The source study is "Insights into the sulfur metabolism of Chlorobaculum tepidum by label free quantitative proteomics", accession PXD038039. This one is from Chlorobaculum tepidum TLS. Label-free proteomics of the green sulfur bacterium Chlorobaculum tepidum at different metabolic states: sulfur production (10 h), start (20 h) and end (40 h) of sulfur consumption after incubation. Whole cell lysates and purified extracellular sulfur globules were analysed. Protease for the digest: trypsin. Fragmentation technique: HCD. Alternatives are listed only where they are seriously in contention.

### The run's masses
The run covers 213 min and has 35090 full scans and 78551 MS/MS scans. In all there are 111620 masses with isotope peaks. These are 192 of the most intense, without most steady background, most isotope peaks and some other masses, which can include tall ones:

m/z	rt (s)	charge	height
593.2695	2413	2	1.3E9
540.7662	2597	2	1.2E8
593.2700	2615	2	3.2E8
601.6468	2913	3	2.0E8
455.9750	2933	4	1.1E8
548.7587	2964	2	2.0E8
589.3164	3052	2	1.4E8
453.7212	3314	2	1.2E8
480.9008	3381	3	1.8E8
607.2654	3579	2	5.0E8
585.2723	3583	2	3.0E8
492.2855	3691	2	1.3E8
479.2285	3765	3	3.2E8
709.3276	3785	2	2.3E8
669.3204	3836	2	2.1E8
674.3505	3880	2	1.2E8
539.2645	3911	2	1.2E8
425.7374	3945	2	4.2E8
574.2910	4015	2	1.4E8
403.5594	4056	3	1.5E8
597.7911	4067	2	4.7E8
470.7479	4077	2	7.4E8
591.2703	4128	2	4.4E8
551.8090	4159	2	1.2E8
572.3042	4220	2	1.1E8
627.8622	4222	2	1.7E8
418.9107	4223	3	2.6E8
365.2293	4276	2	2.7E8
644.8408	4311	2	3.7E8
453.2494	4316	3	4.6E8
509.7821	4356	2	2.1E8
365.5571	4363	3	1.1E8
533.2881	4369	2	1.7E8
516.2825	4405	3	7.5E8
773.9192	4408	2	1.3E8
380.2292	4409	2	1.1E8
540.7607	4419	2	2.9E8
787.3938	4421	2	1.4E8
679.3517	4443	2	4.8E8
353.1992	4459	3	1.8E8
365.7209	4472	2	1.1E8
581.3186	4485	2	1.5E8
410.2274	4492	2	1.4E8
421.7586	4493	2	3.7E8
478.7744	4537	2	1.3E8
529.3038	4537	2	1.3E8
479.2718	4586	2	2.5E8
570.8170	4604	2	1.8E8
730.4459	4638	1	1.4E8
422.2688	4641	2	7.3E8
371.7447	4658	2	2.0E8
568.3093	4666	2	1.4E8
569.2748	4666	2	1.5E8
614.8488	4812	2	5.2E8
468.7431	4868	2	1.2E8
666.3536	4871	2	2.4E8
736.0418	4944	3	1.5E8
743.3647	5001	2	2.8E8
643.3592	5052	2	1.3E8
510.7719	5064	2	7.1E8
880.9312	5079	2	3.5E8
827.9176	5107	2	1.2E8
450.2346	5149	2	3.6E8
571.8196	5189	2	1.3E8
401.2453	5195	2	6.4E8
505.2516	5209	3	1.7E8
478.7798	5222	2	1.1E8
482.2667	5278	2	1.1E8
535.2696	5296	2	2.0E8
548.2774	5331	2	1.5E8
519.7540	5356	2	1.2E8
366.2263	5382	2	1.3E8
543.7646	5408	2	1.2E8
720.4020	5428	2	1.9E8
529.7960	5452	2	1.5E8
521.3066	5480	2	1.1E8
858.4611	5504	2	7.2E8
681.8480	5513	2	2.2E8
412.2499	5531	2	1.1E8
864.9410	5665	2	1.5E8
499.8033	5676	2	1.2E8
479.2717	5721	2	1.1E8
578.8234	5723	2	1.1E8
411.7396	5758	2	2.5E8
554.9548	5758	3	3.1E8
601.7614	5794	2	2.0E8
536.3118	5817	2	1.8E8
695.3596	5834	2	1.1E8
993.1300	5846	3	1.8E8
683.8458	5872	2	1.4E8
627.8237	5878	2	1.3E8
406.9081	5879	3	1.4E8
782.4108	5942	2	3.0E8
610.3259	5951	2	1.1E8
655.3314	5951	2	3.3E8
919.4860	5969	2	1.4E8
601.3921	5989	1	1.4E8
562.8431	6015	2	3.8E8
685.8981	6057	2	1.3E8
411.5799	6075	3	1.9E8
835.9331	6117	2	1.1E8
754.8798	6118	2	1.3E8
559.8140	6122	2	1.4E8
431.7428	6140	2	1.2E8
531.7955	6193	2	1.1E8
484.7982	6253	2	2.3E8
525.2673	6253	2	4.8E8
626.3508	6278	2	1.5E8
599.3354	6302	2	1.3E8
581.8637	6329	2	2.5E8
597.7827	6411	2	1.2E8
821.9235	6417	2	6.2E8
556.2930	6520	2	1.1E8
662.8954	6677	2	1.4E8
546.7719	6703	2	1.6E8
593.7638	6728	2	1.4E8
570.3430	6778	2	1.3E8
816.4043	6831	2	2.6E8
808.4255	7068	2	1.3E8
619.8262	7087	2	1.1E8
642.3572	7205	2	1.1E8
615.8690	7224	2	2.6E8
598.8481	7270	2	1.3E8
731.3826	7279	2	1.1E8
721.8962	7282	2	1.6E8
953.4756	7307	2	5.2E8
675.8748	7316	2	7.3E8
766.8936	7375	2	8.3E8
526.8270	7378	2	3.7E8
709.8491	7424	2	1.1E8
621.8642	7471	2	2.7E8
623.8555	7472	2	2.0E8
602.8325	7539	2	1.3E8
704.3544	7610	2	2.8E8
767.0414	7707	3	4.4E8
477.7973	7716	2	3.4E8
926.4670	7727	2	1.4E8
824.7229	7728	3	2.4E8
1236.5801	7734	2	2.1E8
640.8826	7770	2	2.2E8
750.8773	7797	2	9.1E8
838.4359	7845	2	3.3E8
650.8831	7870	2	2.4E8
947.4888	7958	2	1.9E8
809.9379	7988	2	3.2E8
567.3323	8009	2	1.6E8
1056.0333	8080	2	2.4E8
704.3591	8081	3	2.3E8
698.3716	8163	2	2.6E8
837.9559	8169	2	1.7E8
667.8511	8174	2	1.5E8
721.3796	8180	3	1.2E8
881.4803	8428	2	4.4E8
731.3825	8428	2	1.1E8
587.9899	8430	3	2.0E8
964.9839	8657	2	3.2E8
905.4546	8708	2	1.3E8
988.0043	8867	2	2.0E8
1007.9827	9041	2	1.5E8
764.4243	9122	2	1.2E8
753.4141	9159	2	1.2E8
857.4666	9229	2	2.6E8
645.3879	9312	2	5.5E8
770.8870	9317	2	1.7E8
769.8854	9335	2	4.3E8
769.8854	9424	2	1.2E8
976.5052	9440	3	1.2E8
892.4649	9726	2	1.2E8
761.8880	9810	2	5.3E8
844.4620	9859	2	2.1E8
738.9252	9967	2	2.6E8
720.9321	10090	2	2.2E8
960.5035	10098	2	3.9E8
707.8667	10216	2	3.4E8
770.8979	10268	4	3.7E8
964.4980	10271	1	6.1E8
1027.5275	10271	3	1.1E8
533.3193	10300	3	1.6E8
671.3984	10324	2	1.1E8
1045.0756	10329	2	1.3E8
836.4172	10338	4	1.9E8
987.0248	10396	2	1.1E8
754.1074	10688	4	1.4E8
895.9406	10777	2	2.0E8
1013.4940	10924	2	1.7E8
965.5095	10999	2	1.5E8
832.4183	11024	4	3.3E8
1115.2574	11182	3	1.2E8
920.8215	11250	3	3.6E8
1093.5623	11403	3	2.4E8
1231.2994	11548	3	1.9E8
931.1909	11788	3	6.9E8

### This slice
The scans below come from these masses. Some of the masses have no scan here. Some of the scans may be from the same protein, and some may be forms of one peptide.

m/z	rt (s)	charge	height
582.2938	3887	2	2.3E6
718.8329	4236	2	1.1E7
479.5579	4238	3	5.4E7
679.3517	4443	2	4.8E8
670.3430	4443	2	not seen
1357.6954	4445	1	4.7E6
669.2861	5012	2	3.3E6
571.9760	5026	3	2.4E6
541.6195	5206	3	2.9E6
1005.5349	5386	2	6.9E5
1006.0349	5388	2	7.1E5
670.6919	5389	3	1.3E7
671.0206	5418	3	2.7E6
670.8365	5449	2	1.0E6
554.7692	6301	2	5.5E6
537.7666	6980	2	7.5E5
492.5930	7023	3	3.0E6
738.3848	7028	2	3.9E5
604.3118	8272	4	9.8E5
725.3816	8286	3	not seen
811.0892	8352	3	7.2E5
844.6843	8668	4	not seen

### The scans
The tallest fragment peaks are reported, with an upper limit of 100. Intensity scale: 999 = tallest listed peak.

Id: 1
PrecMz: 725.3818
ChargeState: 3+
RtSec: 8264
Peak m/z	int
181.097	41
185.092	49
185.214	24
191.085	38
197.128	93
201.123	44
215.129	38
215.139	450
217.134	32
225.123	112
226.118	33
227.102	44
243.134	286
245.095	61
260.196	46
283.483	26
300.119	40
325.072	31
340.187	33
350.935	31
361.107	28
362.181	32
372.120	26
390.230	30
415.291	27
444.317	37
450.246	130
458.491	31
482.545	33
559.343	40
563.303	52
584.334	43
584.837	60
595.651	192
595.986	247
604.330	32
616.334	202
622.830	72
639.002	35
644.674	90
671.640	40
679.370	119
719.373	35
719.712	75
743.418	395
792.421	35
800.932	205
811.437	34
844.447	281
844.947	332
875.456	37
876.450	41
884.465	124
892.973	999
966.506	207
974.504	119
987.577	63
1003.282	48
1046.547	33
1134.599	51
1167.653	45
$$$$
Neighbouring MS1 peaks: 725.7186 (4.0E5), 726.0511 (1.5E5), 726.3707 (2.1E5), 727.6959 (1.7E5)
Assignment: ELFPSDKLNRPAQVEAGFR - 99%
From: Bacteriochlorophyll a protein (fmoA, Q46393)
Peak assignments: 185.092: internal-PS, 215.139: a2+, 225.123: b2-H2O+, 243.134: b2+, 300.119: internal-PSD, 362.181: y3-NH3+, 450.246: y4+, 595.651: y16+++, 595.986: y16+++ iso1, 622.830: y11++, 644.674: y17+++, 679.370: y12++, 719.373: parent-H2O+++, 719.712: parent-NH3+++, 743.418: y13++, 792.421: y14-NH3++, 800.932: y14++, 844.447: y15++, 844.947: y15++ iso1, 884.465: y16-NH3++, 892.973: y16++, 966.506: y17++, 974.504: y9+

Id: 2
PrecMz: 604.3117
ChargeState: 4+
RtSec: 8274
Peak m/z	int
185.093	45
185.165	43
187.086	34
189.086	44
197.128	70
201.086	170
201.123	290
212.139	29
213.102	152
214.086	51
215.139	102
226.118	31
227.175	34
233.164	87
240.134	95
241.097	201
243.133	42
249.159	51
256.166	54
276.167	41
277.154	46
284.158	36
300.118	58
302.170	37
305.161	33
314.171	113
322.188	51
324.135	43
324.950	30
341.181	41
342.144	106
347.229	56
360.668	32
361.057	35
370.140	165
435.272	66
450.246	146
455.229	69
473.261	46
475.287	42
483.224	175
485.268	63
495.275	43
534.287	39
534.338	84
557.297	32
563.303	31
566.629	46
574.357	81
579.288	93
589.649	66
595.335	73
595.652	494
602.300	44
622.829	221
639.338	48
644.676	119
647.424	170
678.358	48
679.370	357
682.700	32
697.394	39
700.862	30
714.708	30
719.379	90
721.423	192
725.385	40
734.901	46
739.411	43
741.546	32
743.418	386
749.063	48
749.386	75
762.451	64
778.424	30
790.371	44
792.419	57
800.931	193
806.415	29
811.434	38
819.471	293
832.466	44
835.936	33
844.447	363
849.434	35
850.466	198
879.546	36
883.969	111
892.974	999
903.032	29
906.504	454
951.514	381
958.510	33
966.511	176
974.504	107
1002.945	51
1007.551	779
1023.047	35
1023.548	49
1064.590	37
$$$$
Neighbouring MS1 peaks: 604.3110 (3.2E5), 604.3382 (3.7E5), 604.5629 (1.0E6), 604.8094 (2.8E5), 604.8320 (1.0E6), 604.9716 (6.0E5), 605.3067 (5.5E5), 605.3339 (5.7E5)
Assignment: not identified

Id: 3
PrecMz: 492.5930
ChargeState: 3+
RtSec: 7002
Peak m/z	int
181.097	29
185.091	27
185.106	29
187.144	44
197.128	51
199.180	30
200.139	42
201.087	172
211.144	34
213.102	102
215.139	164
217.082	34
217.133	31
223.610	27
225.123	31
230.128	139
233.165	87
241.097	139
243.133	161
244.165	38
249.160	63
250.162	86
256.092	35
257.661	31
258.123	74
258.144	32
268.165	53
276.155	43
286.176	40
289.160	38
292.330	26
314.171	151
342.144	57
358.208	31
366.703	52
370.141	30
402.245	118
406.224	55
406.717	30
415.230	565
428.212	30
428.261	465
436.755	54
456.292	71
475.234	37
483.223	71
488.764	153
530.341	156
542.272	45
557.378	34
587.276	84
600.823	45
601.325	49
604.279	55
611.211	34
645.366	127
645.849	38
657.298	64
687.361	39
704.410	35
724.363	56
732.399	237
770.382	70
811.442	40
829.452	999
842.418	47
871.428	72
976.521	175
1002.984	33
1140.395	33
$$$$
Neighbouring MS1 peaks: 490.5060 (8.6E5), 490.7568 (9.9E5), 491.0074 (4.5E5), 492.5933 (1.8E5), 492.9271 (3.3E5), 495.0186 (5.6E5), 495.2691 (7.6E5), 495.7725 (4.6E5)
Assignment: WAELFPSDKLNR - 99%
From: Bacteriochlorophyll a protein (fmoA, Q46393)
Peak assignments: 185.091: internal-PS, 201.087: internal-AE, 215.139: internal-EL-CO, 225.123: internal-EL-H2O, 230.128: a2+, 243.133: internal-EL, 258.123: b2+, 289.160: y2+, 314.171: internal-AEL, 366.703: y6++, 402.245: y3+, 406.224: y7-H2O++, 406.717: y7-NH3++, 415.230: y7++, 428.212: internal-PSDK, 488.764: y8++, 530.341: y4+, 600.823: y10-H2O++, 601.325: y10-H2O++ iso1, 645.366: y5+, 732.399: y6+, 811.442: y7-H2O+, 829.452: y7+, 976.521: y8+

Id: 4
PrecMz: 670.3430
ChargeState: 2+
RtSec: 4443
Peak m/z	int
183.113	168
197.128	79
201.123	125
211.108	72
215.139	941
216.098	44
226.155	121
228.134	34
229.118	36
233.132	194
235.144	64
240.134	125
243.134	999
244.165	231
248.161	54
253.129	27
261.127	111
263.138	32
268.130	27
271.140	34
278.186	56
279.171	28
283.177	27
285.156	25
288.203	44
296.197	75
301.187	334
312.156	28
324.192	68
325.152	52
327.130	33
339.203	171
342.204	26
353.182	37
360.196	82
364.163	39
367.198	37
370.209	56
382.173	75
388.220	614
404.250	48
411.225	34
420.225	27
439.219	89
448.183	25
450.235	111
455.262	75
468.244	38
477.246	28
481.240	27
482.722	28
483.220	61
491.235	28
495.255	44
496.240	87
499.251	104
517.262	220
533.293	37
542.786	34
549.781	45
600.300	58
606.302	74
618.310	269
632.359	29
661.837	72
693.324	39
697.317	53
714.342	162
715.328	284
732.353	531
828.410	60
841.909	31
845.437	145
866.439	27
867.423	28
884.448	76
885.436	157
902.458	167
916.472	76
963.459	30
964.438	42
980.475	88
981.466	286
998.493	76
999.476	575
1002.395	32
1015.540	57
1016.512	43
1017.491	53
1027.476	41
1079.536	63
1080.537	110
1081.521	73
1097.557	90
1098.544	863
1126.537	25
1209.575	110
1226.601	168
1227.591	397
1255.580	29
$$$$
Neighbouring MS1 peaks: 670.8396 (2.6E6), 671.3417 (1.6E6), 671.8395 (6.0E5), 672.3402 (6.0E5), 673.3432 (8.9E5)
Assignment: unknown

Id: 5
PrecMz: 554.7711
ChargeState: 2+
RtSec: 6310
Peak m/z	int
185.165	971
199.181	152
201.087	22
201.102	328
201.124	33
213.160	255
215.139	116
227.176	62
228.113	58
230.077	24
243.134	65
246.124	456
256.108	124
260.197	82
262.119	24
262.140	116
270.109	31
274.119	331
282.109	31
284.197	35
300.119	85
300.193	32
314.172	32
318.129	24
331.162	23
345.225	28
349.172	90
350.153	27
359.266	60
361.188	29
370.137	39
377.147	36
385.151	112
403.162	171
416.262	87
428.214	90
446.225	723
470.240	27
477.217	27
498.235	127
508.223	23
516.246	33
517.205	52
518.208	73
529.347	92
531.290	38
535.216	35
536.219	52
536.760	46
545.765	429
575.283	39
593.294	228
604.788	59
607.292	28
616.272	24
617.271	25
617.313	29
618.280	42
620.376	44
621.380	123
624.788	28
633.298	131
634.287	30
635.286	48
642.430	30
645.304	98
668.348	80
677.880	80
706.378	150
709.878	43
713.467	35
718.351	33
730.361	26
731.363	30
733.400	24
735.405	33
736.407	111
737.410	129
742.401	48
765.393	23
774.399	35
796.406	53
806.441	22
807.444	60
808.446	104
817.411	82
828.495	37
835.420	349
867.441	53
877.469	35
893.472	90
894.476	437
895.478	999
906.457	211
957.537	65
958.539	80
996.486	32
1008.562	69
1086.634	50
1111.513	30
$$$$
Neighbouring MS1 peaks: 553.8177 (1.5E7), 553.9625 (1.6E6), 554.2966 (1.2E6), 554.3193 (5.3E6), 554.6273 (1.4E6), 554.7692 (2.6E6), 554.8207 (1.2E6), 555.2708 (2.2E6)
Assignment: W[+15.9949]AELFPSDK - 90%
From: Bacteriochlorophyll a protein (fmoA, Q46393)
Peak assignments: 246.124: a2+, 256.108: b2-H2O+, 262.140: y2+, 274.119: b2+, 282.109: internal-PSD-H2O, 300.119: internal-PSD, 314.172: internal-AEL, 331.162: y3-H2O+, 349.172: y3+, 385.151: b3-H2O+, 403.162: b3+, 428.214: y4-H2O+, 446.225: y4+, 498.235: b4-H2O+, 516.246: b4+, 545.765: parent-H2O++, 575.283: y5-H2O+, 593.294: y5+, 645.304: b5-H2O+, 706.378: y6+, 817.411: y7-H2O+, 835.420: y7+, 906.457: y8+

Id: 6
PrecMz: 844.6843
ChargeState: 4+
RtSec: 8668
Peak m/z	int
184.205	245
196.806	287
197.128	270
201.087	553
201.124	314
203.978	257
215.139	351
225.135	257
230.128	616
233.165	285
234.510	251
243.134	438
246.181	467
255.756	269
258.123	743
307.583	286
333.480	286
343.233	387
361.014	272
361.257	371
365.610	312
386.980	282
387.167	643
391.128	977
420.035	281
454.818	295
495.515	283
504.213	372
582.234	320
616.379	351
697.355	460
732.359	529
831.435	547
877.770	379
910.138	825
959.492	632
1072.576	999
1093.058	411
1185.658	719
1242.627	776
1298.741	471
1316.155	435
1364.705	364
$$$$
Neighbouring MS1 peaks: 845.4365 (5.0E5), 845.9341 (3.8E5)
Assignment: WAELFPSDKLNRPAQVEAGFRSDSQGIEVK as its M+1 isotope - 60%
From: Bacteriochlorophyll a protein (fmoA, Q46393), if the peptide is right
Peak assignments: 230.128: a2+, 246.181: y2+, 258.123: b2+, 387.167: b3+, 697.355: y13++, 910.138: y25+++, 959.492: y18++, 1364.705: y25++

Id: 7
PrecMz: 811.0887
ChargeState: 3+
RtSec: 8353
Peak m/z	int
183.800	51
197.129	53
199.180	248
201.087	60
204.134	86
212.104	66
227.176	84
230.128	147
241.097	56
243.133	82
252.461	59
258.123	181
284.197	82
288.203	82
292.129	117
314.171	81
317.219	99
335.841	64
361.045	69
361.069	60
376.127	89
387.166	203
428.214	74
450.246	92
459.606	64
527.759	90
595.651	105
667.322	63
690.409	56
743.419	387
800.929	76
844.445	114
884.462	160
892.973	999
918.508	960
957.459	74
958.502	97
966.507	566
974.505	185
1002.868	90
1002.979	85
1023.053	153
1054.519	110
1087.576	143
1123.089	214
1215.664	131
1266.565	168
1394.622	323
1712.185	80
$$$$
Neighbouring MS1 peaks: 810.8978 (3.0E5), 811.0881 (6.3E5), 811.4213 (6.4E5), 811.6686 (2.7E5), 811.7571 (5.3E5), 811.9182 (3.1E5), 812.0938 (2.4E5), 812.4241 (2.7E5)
Compared with scan 1, this peptide measures about 257.12 Da heavier. Recurring here: that scan's y4+, y9+, y13++, y14++, y15++, y16++ and y17++.
Assignment: WAELFPSDKLNRPAQVEAGFR - 99%
From: Bacteriochlorophyll a protein (fmoA, Q46393)
Peak assignments: 201.087: internal-AE, 230.128: a2+, 243.133: internal-EL, 258.123: b2+, 314.171: internal-AEL, 387.166: b3+, 428.214: internal-PSDK, 450.246: y4+, 743.419: y13++, 800.929: y14++, 844.445: y15++, 884.462: y16-NH3++, 892.973: y16++, 966.507: y17++, 974.505: y9+, 1023.053: y18++, 1087.576: y19++, 1123.089: y20++

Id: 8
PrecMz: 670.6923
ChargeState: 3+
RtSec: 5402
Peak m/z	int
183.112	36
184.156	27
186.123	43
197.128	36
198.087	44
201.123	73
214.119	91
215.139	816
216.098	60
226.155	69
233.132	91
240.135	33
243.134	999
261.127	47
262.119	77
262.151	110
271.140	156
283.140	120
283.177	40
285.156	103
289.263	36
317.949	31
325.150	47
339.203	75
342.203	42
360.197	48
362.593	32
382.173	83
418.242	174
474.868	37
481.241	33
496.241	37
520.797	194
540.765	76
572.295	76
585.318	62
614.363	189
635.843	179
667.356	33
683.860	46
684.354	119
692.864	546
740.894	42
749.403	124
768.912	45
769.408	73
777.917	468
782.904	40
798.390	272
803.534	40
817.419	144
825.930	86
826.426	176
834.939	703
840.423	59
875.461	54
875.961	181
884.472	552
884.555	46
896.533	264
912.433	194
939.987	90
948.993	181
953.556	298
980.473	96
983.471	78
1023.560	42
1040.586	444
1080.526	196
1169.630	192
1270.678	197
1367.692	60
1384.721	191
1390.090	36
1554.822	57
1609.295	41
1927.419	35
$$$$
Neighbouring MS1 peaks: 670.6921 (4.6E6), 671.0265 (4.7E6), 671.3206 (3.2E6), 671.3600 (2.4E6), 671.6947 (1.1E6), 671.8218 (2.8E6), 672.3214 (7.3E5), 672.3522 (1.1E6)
Assignment: IEVNGLNTESGPKGPVGVSR - 99%
From: Bacteriochlorophyll a protein (fmoA, Q46393)
Peak assignments: 186.123: internal-KG, 197.128: internal-PV, 198.087: internal-NT-H2O, 214.119: internal-VN, 215.139: a2+, 216.098: internal-NT, 226.155: internal-PK, 243.134: b2+, 262.151: y2+, 271.140: internal-VNG, 283.177: internal-GPK, 285.156: internal-NGL, 342.203: b3+, 418.242: y4+, 496.241: b5-NH3+, 520.797: y11++, 585.318: y12++, 614.363: y6+, 635.843: y13++, 683.860: y14-H2O++, 684.354: y14-NH3++, 692.864: y14++, 740.894: y15-NH3++, 749.403: y15++, 768.912: y16-H2O++, 769.408: y16-NH3++, 777.917: y16++, 825.930: y17-H2O++, 826.426: y17-NH3++, 834.939: y17++, 875.461: y18-H2O++, 875.961: y18-NH3++, 884.472: y18++, 896.533: y9+, 939.987: y19-H2O++, 948.993: y19++, 953.556: y10+, 1023.560: y11-NH3+, 1040.586: y11+, 1169.630: y12+, 1270.678: y13+, 1367.692: y14-NH3+, 1384.721: y14+, 1554.822: y16+
Likely also present: FNPANPEWPNR (2+, m/z 671.32): 262.119: b2+, 572.295: y4+, 798.390: y6+, 912.433: y7+, 983.471: y8+, 1080.526: y9+

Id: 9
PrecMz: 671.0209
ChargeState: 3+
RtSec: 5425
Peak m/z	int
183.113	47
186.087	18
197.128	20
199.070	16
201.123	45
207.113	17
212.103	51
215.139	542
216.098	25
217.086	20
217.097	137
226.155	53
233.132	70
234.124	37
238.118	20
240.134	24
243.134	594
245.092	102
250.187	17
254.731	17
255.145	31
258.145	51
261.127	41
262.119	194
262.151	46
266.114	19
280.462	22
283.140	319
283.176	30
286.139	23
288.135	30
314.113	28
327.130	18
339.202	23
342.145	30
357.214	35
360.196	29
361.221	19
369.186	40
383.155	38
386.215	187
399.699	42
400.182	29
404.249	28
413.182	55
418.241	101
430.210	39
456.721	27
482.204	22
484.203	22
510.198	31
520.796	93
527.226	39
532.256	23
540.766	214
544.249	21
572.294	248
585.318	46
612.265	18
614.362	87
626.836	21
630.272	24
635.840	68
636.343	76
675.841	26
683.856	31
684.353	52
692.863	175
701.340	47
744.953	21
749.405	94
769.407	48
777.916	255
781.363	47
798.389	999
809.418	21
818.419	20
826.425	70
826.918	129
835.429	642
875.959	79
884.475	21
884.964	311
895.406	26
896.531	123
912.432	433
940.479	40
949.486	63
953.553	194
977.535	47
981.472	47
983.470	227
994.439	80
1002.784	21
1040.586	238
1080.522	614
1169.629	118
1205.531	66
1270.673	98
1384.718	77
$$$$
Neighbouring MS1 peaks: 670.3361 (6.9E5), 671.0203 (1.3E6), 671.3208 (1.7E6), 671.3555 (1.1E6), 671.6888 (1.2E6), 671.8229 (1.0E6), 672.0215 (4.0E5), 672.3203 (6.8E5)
Against scan 8, this peptide measures about 0.99 Da heavier. Shared peaks include scan 8's y12+, y12++, y13+, y13++, y14+, y14++, y15++ and y16++. Moved by the same mass, divided by the ion's charge: scan 8's y17++ to 835.429, y18++ to 884.964, y19++ to 949.486.
Assignment: IEVN[+0.9840]GLNTESGPKGPVGVSR - 99%
From: Bacteriochlorophyll a protein (fmoA, Q46393)
Peak assignments: 197.128: internal-PV, 215.139: a2+, 216.098: internal-NT, 226.155: internal-PK, 243.134: b2+, 262.151: y2+, 283.176: internal-GPK, 286.139: internal-N[+0.9840]GL, 361.221: y3+, 400.182: internal-N[+0.9840]GLN, 418.241: y4+, 520.796: y11++, 585.318: y12++, 614.362: y6+, 626.836: y13-H2O++, 635.840: y13++, 636.343: y13++ iso1, 683.856: y14-H2O++, 684.353: y14-NH3++, 692.863: y14++, 749.405: y15++, 769.407: y16-NH3++, 777.916: y16++, 826.425: y17-H2O++, 826.918: y17-NH3++, 835.429: y17++, 875.959: y18-H2O++, 884.964: y18++, 896.531: y9+, 940.479: y19-H2O++, 949.486: y19++, 953.553: y10+, 1040.586: y11+, 1169.629: y12+, 1270.673: y13+, 1384.718: y14+

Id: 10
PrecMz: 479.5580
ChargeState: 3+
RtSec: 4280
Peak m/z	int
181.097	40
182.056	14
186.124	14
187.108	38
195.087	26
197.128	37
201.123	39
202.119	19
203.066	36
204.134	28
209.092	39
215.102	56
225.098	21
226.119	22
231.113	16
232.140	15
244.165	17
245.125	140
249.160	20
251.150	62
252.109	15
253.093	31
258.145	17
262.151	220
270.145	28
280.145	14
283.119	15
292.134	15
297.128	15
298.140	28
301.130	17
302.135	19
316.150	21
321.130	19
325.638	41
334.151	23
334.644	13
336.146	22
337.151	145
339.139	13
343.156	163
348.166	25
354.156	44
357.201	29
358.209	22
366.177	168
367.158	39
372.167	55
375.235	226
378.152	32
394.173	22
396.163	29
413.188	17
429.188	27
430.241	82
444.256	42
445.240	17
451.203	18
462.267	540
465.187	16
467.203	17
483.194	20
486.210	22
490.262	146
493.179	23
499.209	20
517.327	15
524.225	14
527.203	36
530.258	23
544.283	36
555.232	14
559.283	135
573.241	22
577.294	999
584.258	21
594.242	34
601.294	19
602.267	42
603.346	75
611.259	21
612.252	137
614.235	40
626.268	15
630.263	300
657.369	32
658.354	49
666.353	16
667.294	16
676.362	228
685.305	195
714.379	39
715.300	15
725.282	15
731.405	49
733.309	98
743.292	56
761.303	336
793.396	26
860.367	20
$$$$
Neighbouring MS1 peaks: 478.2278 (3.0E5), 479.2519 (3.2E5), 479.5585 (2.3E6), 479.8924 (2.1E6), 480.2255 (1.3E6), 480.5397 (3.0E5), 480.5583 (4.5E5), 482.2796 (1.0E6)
Assignment: FSHGGSGMVDSISR - 99%
From: Bacteriochlorophyll a protein (fmoA, Q46393)
Peak assignments: 187.108: internal-VD-CO, 195.087: internal-HG, 201.123: internal-SI, 203.066: internal-DS, 215.102: internal-VD, 225.098: internal-SH, 245.125: y2-NH3+, 252.109: internal-HGG, 262.151: y2+, 280.145: y5-H2O++, 298.140: internal-DSI-H2O, 302.135: internal-VDS, 316.150: internal-DSI, 339.139: internal-SHGG, 354.156: b3-H2O+, 358.209: y3-NH3+, 372.167: b3+, 375.235: y3+, 429.188: b4+, 444.256: y4-H2O+, 445.240: y4-NH3+, 462.267: y4+, 486.210: b5+, 555.232: b6-H2O+, 559.283: y5-H2O+, 573.241: b6+, 577.294: y5+, 602.267: a7+, 612.252: b7-H2O+, 630.263: b7+, 658.354: y6-H2O+, 676.362: y6+, 733.309: a8+, 743.292: b8-H2O+, 761.303: b8+, 860.367: b9+

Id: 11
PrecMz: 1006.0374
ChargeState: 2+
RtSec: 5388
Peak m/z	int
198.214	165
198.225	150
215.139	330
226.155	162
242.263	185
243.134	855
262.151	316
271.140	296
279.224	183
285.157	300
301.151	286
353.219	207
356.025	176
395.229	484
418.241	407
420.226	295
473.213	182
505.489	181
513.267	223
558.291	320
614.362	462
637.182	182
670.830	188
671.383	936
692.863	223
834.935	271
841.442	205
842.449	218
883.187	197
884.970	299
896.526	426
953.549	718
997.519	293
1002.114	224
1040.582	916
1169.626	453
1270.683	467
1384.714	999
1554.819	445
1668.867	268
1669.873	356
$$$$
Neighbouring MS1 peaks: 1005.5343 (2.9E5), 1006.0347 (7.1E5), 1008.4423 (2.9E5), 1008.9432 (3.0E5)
Assignment: IEVNGLNTESGPKGPVGVSR as its M+1 isotope - 99%
From: Bacteriochlorophyll a protein (fmoA, Q46393)
Peak assignments: 215.139: a2+, 226.155: internal-PK, 243.134: b2+, 262.151: y2+, 271.140: internal-VNG, 285.157: internal-NGL, 353.219: internal-PVGV, 418.241: y4+, 513.267: b5+, 614.362: y6+, 671.383: y7+, 692.863: y14++, 834.935: y17++, 841.442: b8+, 842.449: b8+ iso1, 896.526: y9+, 953.549: y10+, 1040.582: y11+, 1169.626: y12+, 1270.683: y13+, 1384.714: y14+, 1554.819: y16+, 1668.867: y17+, 1669.873: y17+ iso1

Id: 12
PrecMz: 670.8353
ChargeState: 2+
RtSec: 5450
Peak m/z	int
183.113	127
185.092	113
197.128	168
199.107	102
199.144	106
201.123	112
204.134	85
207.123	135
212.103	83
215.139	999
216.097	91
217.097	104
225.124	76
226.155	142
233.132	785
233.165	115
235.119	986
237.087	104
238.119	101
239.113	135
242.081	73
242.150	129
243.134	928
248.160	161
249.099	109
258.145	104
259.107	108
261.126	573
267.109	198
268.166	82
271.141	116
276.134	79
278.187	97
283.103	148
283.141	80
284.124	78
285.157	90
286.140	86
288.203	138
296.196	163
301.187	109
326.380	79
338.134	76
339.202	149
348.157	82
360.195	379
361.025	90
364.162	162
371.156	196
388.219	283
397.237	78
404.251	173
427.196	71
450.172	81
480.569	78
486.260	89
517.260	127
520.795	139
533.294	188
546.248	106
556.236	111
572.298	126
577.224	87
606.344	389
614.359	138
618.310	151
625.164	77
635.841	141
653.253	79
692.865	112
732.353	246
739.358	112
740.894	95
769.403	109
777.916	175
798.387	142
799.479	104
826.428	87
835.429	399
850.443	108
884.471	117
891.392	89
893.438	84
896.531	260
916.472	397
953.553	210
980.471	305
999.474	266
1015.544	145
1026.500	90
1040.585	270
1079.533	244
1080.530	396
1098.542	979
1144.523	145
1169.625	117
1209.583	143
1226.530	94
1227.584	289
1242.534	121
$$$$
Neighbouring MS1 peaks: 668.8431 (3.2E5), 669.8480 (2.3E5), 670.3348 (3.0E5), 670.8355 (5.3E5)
Assignment: IEVN[-17.0265]GLNTESGPK - 70%
From: Bacteriochlorophyll a protein (fmoA, Q46393), if the peptide is right
Peak assignments: 215.139: a2+, 225.124: b2-H2O+, 226.155: y2-H2O+, 243.134: b2+, 285.157: internal-GLN, 301.187: y3+, 371.156: internal-ESGP, 388.219: y4+, 517.260: y5+, 618.310: y6+, 732.353: y7+, 999.474: y10+, 1080.530: y11-H2O+, 1098.542: y11+, 1209.583: y12-H2O+, 1227.584: y12+

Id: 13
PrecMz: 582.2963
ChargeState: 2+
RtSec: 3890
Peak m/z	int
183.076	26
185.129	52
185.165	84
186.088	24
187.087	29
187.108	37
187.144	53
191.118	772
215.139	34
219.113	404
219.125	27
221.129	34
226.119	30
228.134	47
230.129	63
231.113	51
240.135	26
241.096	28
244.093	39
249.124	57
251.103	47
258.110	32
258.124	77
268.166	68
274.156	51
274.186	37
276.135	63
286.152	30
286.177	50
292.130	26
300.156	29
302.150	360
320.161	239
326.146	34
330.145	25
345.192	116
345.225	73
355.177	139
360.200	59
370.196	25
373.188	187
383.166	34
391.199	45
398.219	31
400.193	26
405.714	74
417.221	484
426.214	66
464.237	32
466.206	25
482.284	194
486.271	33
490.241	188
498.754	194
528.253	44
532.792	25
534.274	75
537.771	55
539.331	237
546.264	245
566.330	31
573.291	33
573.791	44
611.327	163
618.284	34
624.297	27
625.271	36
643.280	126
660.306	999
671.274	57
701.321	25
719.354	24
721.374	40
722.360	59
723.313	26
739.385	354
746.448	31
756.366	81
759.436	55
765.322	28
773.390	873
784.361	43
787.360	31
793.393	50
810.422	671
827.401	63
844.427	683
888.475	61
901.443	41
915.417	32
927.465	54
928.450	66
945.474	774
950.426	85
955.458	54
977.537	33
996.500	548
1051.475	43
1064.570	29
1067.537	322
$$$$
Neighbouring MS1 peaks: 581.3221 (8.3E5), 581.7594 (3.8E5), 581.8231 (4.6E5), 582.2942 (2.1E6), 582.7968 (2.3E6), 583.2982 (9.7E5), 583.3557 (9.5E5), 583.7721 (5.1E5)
Assignment: AFTALNEGGQR - 99%
From: Bacteriochlorophyll a protein (fmoA, Q46393)
Peak assignments: 185.129: internal-AL, 186.088: internal-GQ, 191.118: a2+, 219.113: b2+, 221.129: internal-FT-CO, 228.134: internal-LN, 231.113: internal-FT-H2O, 244.093: internal-NE, 249.124: internal-FT, 268.166: internal-TAL-H2O, 286.152: y2-NH3+, 286.177: internal-TAL, 302.150: b3-H2O+, 320.161: b3+, 360.200: y3+, 373.188: b4-H2O+, 391.199: b4+, 400.193: y4-NH3+, 417.221: y4+, 464.237: y9-H2O++, 486.271: b5-H2O+, 528.253: y5-H2O+, 537.771: y10-H2O++, 546.264: y5+, 573.291: parent-H2O++, 573.791: parent-H2O++ iso1, 643.280: y6-NH3+, 660.306: y6+, 756.366: y7-NH3+, 773.390: y7+, 787.360: b8-NH3+, 827.401: y8-NH3+, 844.427: y8+, 927.465: y9-H2O+, 928.450: y9-NH3+, 945.474: y9+

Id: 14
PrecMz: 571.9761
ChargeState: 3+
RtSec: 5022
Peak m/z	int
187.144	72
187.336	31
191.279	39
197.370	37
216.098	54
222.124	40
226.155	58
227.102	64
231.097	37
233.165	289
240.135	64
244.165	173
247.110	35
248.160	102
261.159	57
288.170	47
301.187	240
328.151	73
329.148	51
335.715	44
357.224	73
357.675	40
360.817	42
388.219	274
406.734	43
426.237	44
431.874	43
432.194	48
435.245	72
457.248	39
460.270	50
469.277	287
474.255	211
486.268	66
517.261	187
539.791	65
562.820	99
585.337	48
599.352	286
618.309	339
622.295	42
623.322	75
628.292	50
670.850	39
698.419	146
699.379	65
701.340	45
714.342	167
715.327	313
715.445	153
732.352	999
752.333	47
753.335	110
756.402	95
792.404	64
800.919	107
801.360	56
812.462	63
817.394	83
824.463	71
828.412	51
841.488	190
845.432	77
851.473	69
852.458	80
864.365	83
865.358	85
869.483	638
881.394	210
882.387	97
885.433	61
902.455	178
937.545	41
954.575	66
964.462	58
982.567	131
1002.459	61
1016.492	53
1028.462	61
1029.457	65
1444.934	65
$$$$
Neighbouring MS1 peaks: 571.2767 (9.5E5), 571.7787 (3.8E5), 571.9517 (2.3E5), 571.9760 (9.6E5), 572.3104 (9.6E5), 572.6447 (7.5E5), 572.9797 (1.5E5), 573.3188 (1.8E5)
Assignment: ISRIEVNGLNTESGPK - 99%
From: Bacteriochlorophyll a protein (fmoA, Q46393)
Peak assignments: 216.098: internal-NT, 226.155: y2-H2O+, 231.097: internal-TE, 244.165: y2+, 301.187: y3+, 357.224: b3+, 357.675: y7-H2O++, 388.219: y4+, 406.734: b7++, 426.237: b8-H2O++, 435.245: b8++, 486.268: internal-SRIE, 517.261: y5+, 599.352: b5+, 618.309: y6+, 698.419: b6+, 714.342: y7-H2O+, 715.327: y7-NH3+, 732.352: y7+, 792.404: y15-NH3++, 800.919: y15++, 812.462: b7+, 828.412: y8-NH3+, 841.488: a8+, 845.432: y8+, 851.473: b8-H2O+, 852.458: b8-NH3+, 869.483: b8+, 885.433: y9-NH3+, 902.455: y9+, 954.575: a9+, 982.567: b9+, 1016.492: y10+

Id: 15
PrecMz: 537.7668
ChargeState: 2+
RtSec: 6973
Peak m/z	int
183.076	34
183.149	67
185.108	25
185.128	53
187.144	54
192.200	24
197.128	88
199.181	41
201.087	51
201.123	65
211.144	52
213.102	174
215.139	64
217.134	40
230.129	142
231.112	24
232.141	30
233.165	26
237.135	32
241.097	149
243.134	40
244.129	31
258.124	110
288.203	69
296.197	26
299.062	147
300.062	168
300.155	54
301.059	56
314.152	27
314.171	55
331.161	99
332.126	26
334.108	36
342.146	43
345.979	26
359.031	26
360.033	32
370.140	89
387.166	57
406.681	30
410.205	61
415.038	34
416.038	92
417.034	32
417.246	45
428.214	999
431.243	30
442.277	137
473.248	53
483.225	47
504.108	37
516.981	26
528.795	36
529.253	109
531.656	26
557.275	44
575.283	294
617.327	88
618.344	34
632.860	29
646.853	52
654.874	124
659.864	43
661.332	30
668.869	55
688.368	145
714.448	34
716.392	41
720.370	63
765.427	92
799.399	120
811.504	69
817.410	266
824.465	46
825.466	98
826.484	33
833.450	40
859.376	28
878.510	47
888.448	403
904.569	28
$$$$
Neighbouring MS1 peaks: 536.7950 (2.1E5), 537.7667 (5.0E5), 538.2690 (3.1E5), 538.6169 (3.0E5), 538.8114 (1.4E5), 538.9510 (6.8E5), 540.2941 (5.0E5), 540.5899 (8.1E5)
Relative to scan 3, this peptide measures about 401.24 Da lighter. Shared peaks include that scan's b2+. Moved by the same mass: that scan's y5+ to 244.129 (y2+ here), y6+ to 331.161 (y3+ here), y7+ to 428.214 (y4+ here), y8+ to 575.283 (y5+ here).
Assignment: WAELFPSD[-18.0106]K - 75% / WAELFPS[-18.0106]DK - 15%
The peaks do not settle the modification site.
From: Bacteriochlorophyll a protein (fmoA, Q46393)
Peak assignments (best match): 183.076: internal-AE-H2O, 201.087: internal-AE, 215.139: internal-EL-CO, 230.129: a2+, 243.134: internal-EL, 244.129: y2+, 258.124: b2+, 314.171: internal-AEL, 331.161: y3+, 387.166: b3+, 410.205: y4-H2O+, 428.214: y4+, 529.253: parent-NH3++, 557.275: y5-H2O+, 575.283: y5+, 688.368: y6+, 799.399: y7-H2O+, 817.410: y7+, 888.448: y8+

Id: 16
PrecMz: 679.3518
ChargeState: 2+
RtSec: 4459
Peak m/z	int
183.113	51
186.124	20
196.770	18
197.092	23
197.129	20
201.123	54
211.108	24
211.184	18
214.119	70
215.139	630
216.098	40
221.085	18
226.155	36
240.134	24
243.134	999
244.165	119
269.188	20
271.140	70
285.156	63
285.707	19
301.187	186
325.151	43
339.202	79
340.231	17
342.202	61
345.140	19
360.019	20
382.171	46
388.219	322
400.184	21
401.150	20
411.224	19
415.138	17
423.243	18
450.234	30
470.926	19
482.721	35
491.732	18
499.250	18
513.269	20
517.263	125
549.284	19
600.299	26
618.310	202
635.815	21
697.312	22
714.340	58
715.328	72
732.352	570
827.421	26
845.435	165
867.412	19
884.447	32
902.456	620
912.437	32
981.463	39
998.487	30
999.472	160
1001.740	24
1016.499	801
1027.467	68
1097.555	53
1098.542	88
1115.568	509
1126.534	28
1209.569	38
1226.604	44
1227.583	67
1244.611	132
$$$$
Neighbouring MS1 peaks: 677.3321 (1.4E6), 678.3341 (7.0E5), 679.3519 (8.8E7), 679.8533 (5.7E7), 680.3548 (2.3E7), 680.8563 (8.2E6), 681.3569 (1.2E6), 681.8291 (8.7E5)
Relative to scan 14, this peptide measures about 356.22 Da lighter. Shared peaks include that scan's y3+, y4+, y5+, y6+, y7+, y8+, y9+ and y10+. Moved by the same mass: scan 14's b5+ to 243.134 (b2+ here), b6+ to 342.202 (b3+ here), b8+ to 513.269 (b5+ here).
Assignment: IEVNGLNTESGPK - 99%
From: Bacteriochlorophyll a protein (fmoA, Q46393)
Peak assignments: 186.124: internal-VN-CO, 214.119: internal-VN, 215.139: a2+, 216.098: internal-NT, 226.155: y2-H2O+, 243.134: b2+, 244.165: y2+, 271.140: internal-VNG, 285.156: internal-NGL, 301.187: y3+, 342.202: b3+, 345.140: internal-NTE, 388.219: y4+, 400.184: internal-EVNG, 499.250: y5-H2O+, 513.269: b5+, 517.263: y5+, 549.284: y11-H2O++, 600.299: y6-H2O+, 618.310: y6+, 714.340: y7-H2O+, 715.328: y7-NH3+, 732.352: y7+, 827.421: y8-H2O+, 845.435: y8+, 884.447: y9-H2O+, 902.456: y9+, 998.487: y10-H2O+, 999.472: y10-NH3+, 1016.499: y10+, 1097.555: y11-H2O+, 1098.542: y11-NH3+, 1115.568: y11+, 1226.604: y12-H2O+, 1227.583: y12-NH3+, 1244.611: y12+

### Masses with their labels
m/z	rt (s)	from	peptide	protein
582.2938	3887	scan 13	AFTALNEGGQR	fmoA
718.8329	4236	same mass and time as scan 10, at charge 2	FSHGGSGMVDSISR	fmoA
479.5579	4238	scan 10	FSHGGSGMVDSISR	fmoA
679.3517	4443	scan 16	IEVNGLNTESGPK	fmoA
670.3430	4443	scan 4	not assigned	-
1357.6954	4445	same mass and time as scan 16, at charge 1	IEVNGLNTESGPK	fmoA
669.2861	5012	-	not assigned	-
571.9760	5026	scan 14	ISRIEVNGLNTESGPK	fmoA
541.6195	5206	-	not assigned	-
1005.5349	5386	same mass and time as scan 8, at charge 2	IEVNGLNTESGPKGPVGVSR	fmoA
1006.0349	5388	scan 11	IEVNGLNTESGPKGPVGVSR as its M+1 isotope	fmoA
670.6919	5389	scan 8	IEVNGLNTESGPKGPVGVSR	fmoA
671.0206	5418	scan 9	IEVN[+0.9840]GLNTESGPKGPVGVSR	fmoA
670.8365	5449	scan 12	IEVN[-17.0265]GLNTESGPK (uncertain)	fmoA, if the peptide is right
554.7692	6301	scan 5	W[+15.9949]AELFPSDK	fmoA
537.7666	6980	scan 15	WAELFPSD[-18.0106]K (site uncertain)	fmoA
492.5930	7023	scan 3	WAELFPSDKLNR	fmoA
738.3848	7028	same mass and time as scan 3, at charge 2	WAELFPSDKLNR	fmoA
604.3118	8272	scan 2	not assigned	-
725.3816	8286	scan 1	ELFPSDKLNRPAQVEAGFR	fmoA
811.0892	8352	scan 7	WAELFPSDKLNRPAQVEAGFR	fmoA
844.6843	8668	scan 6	WAELFPSDKLNRPAQVEAGFRSDSQGIEVK as its M+1 isotope (uncertain)	fmoA, if the peptide is right

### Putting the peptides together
- Scans 1, 3, 5, 7, 8, 9, 10, 11, 13, 14, 15 and 16: 9 peptides of Bacteriochlorophyll a protein (fmoA, Q46393). These scans cover residues 189-222 and 225-259 of its 366 residues. Scans 6 and 12 may belong here too.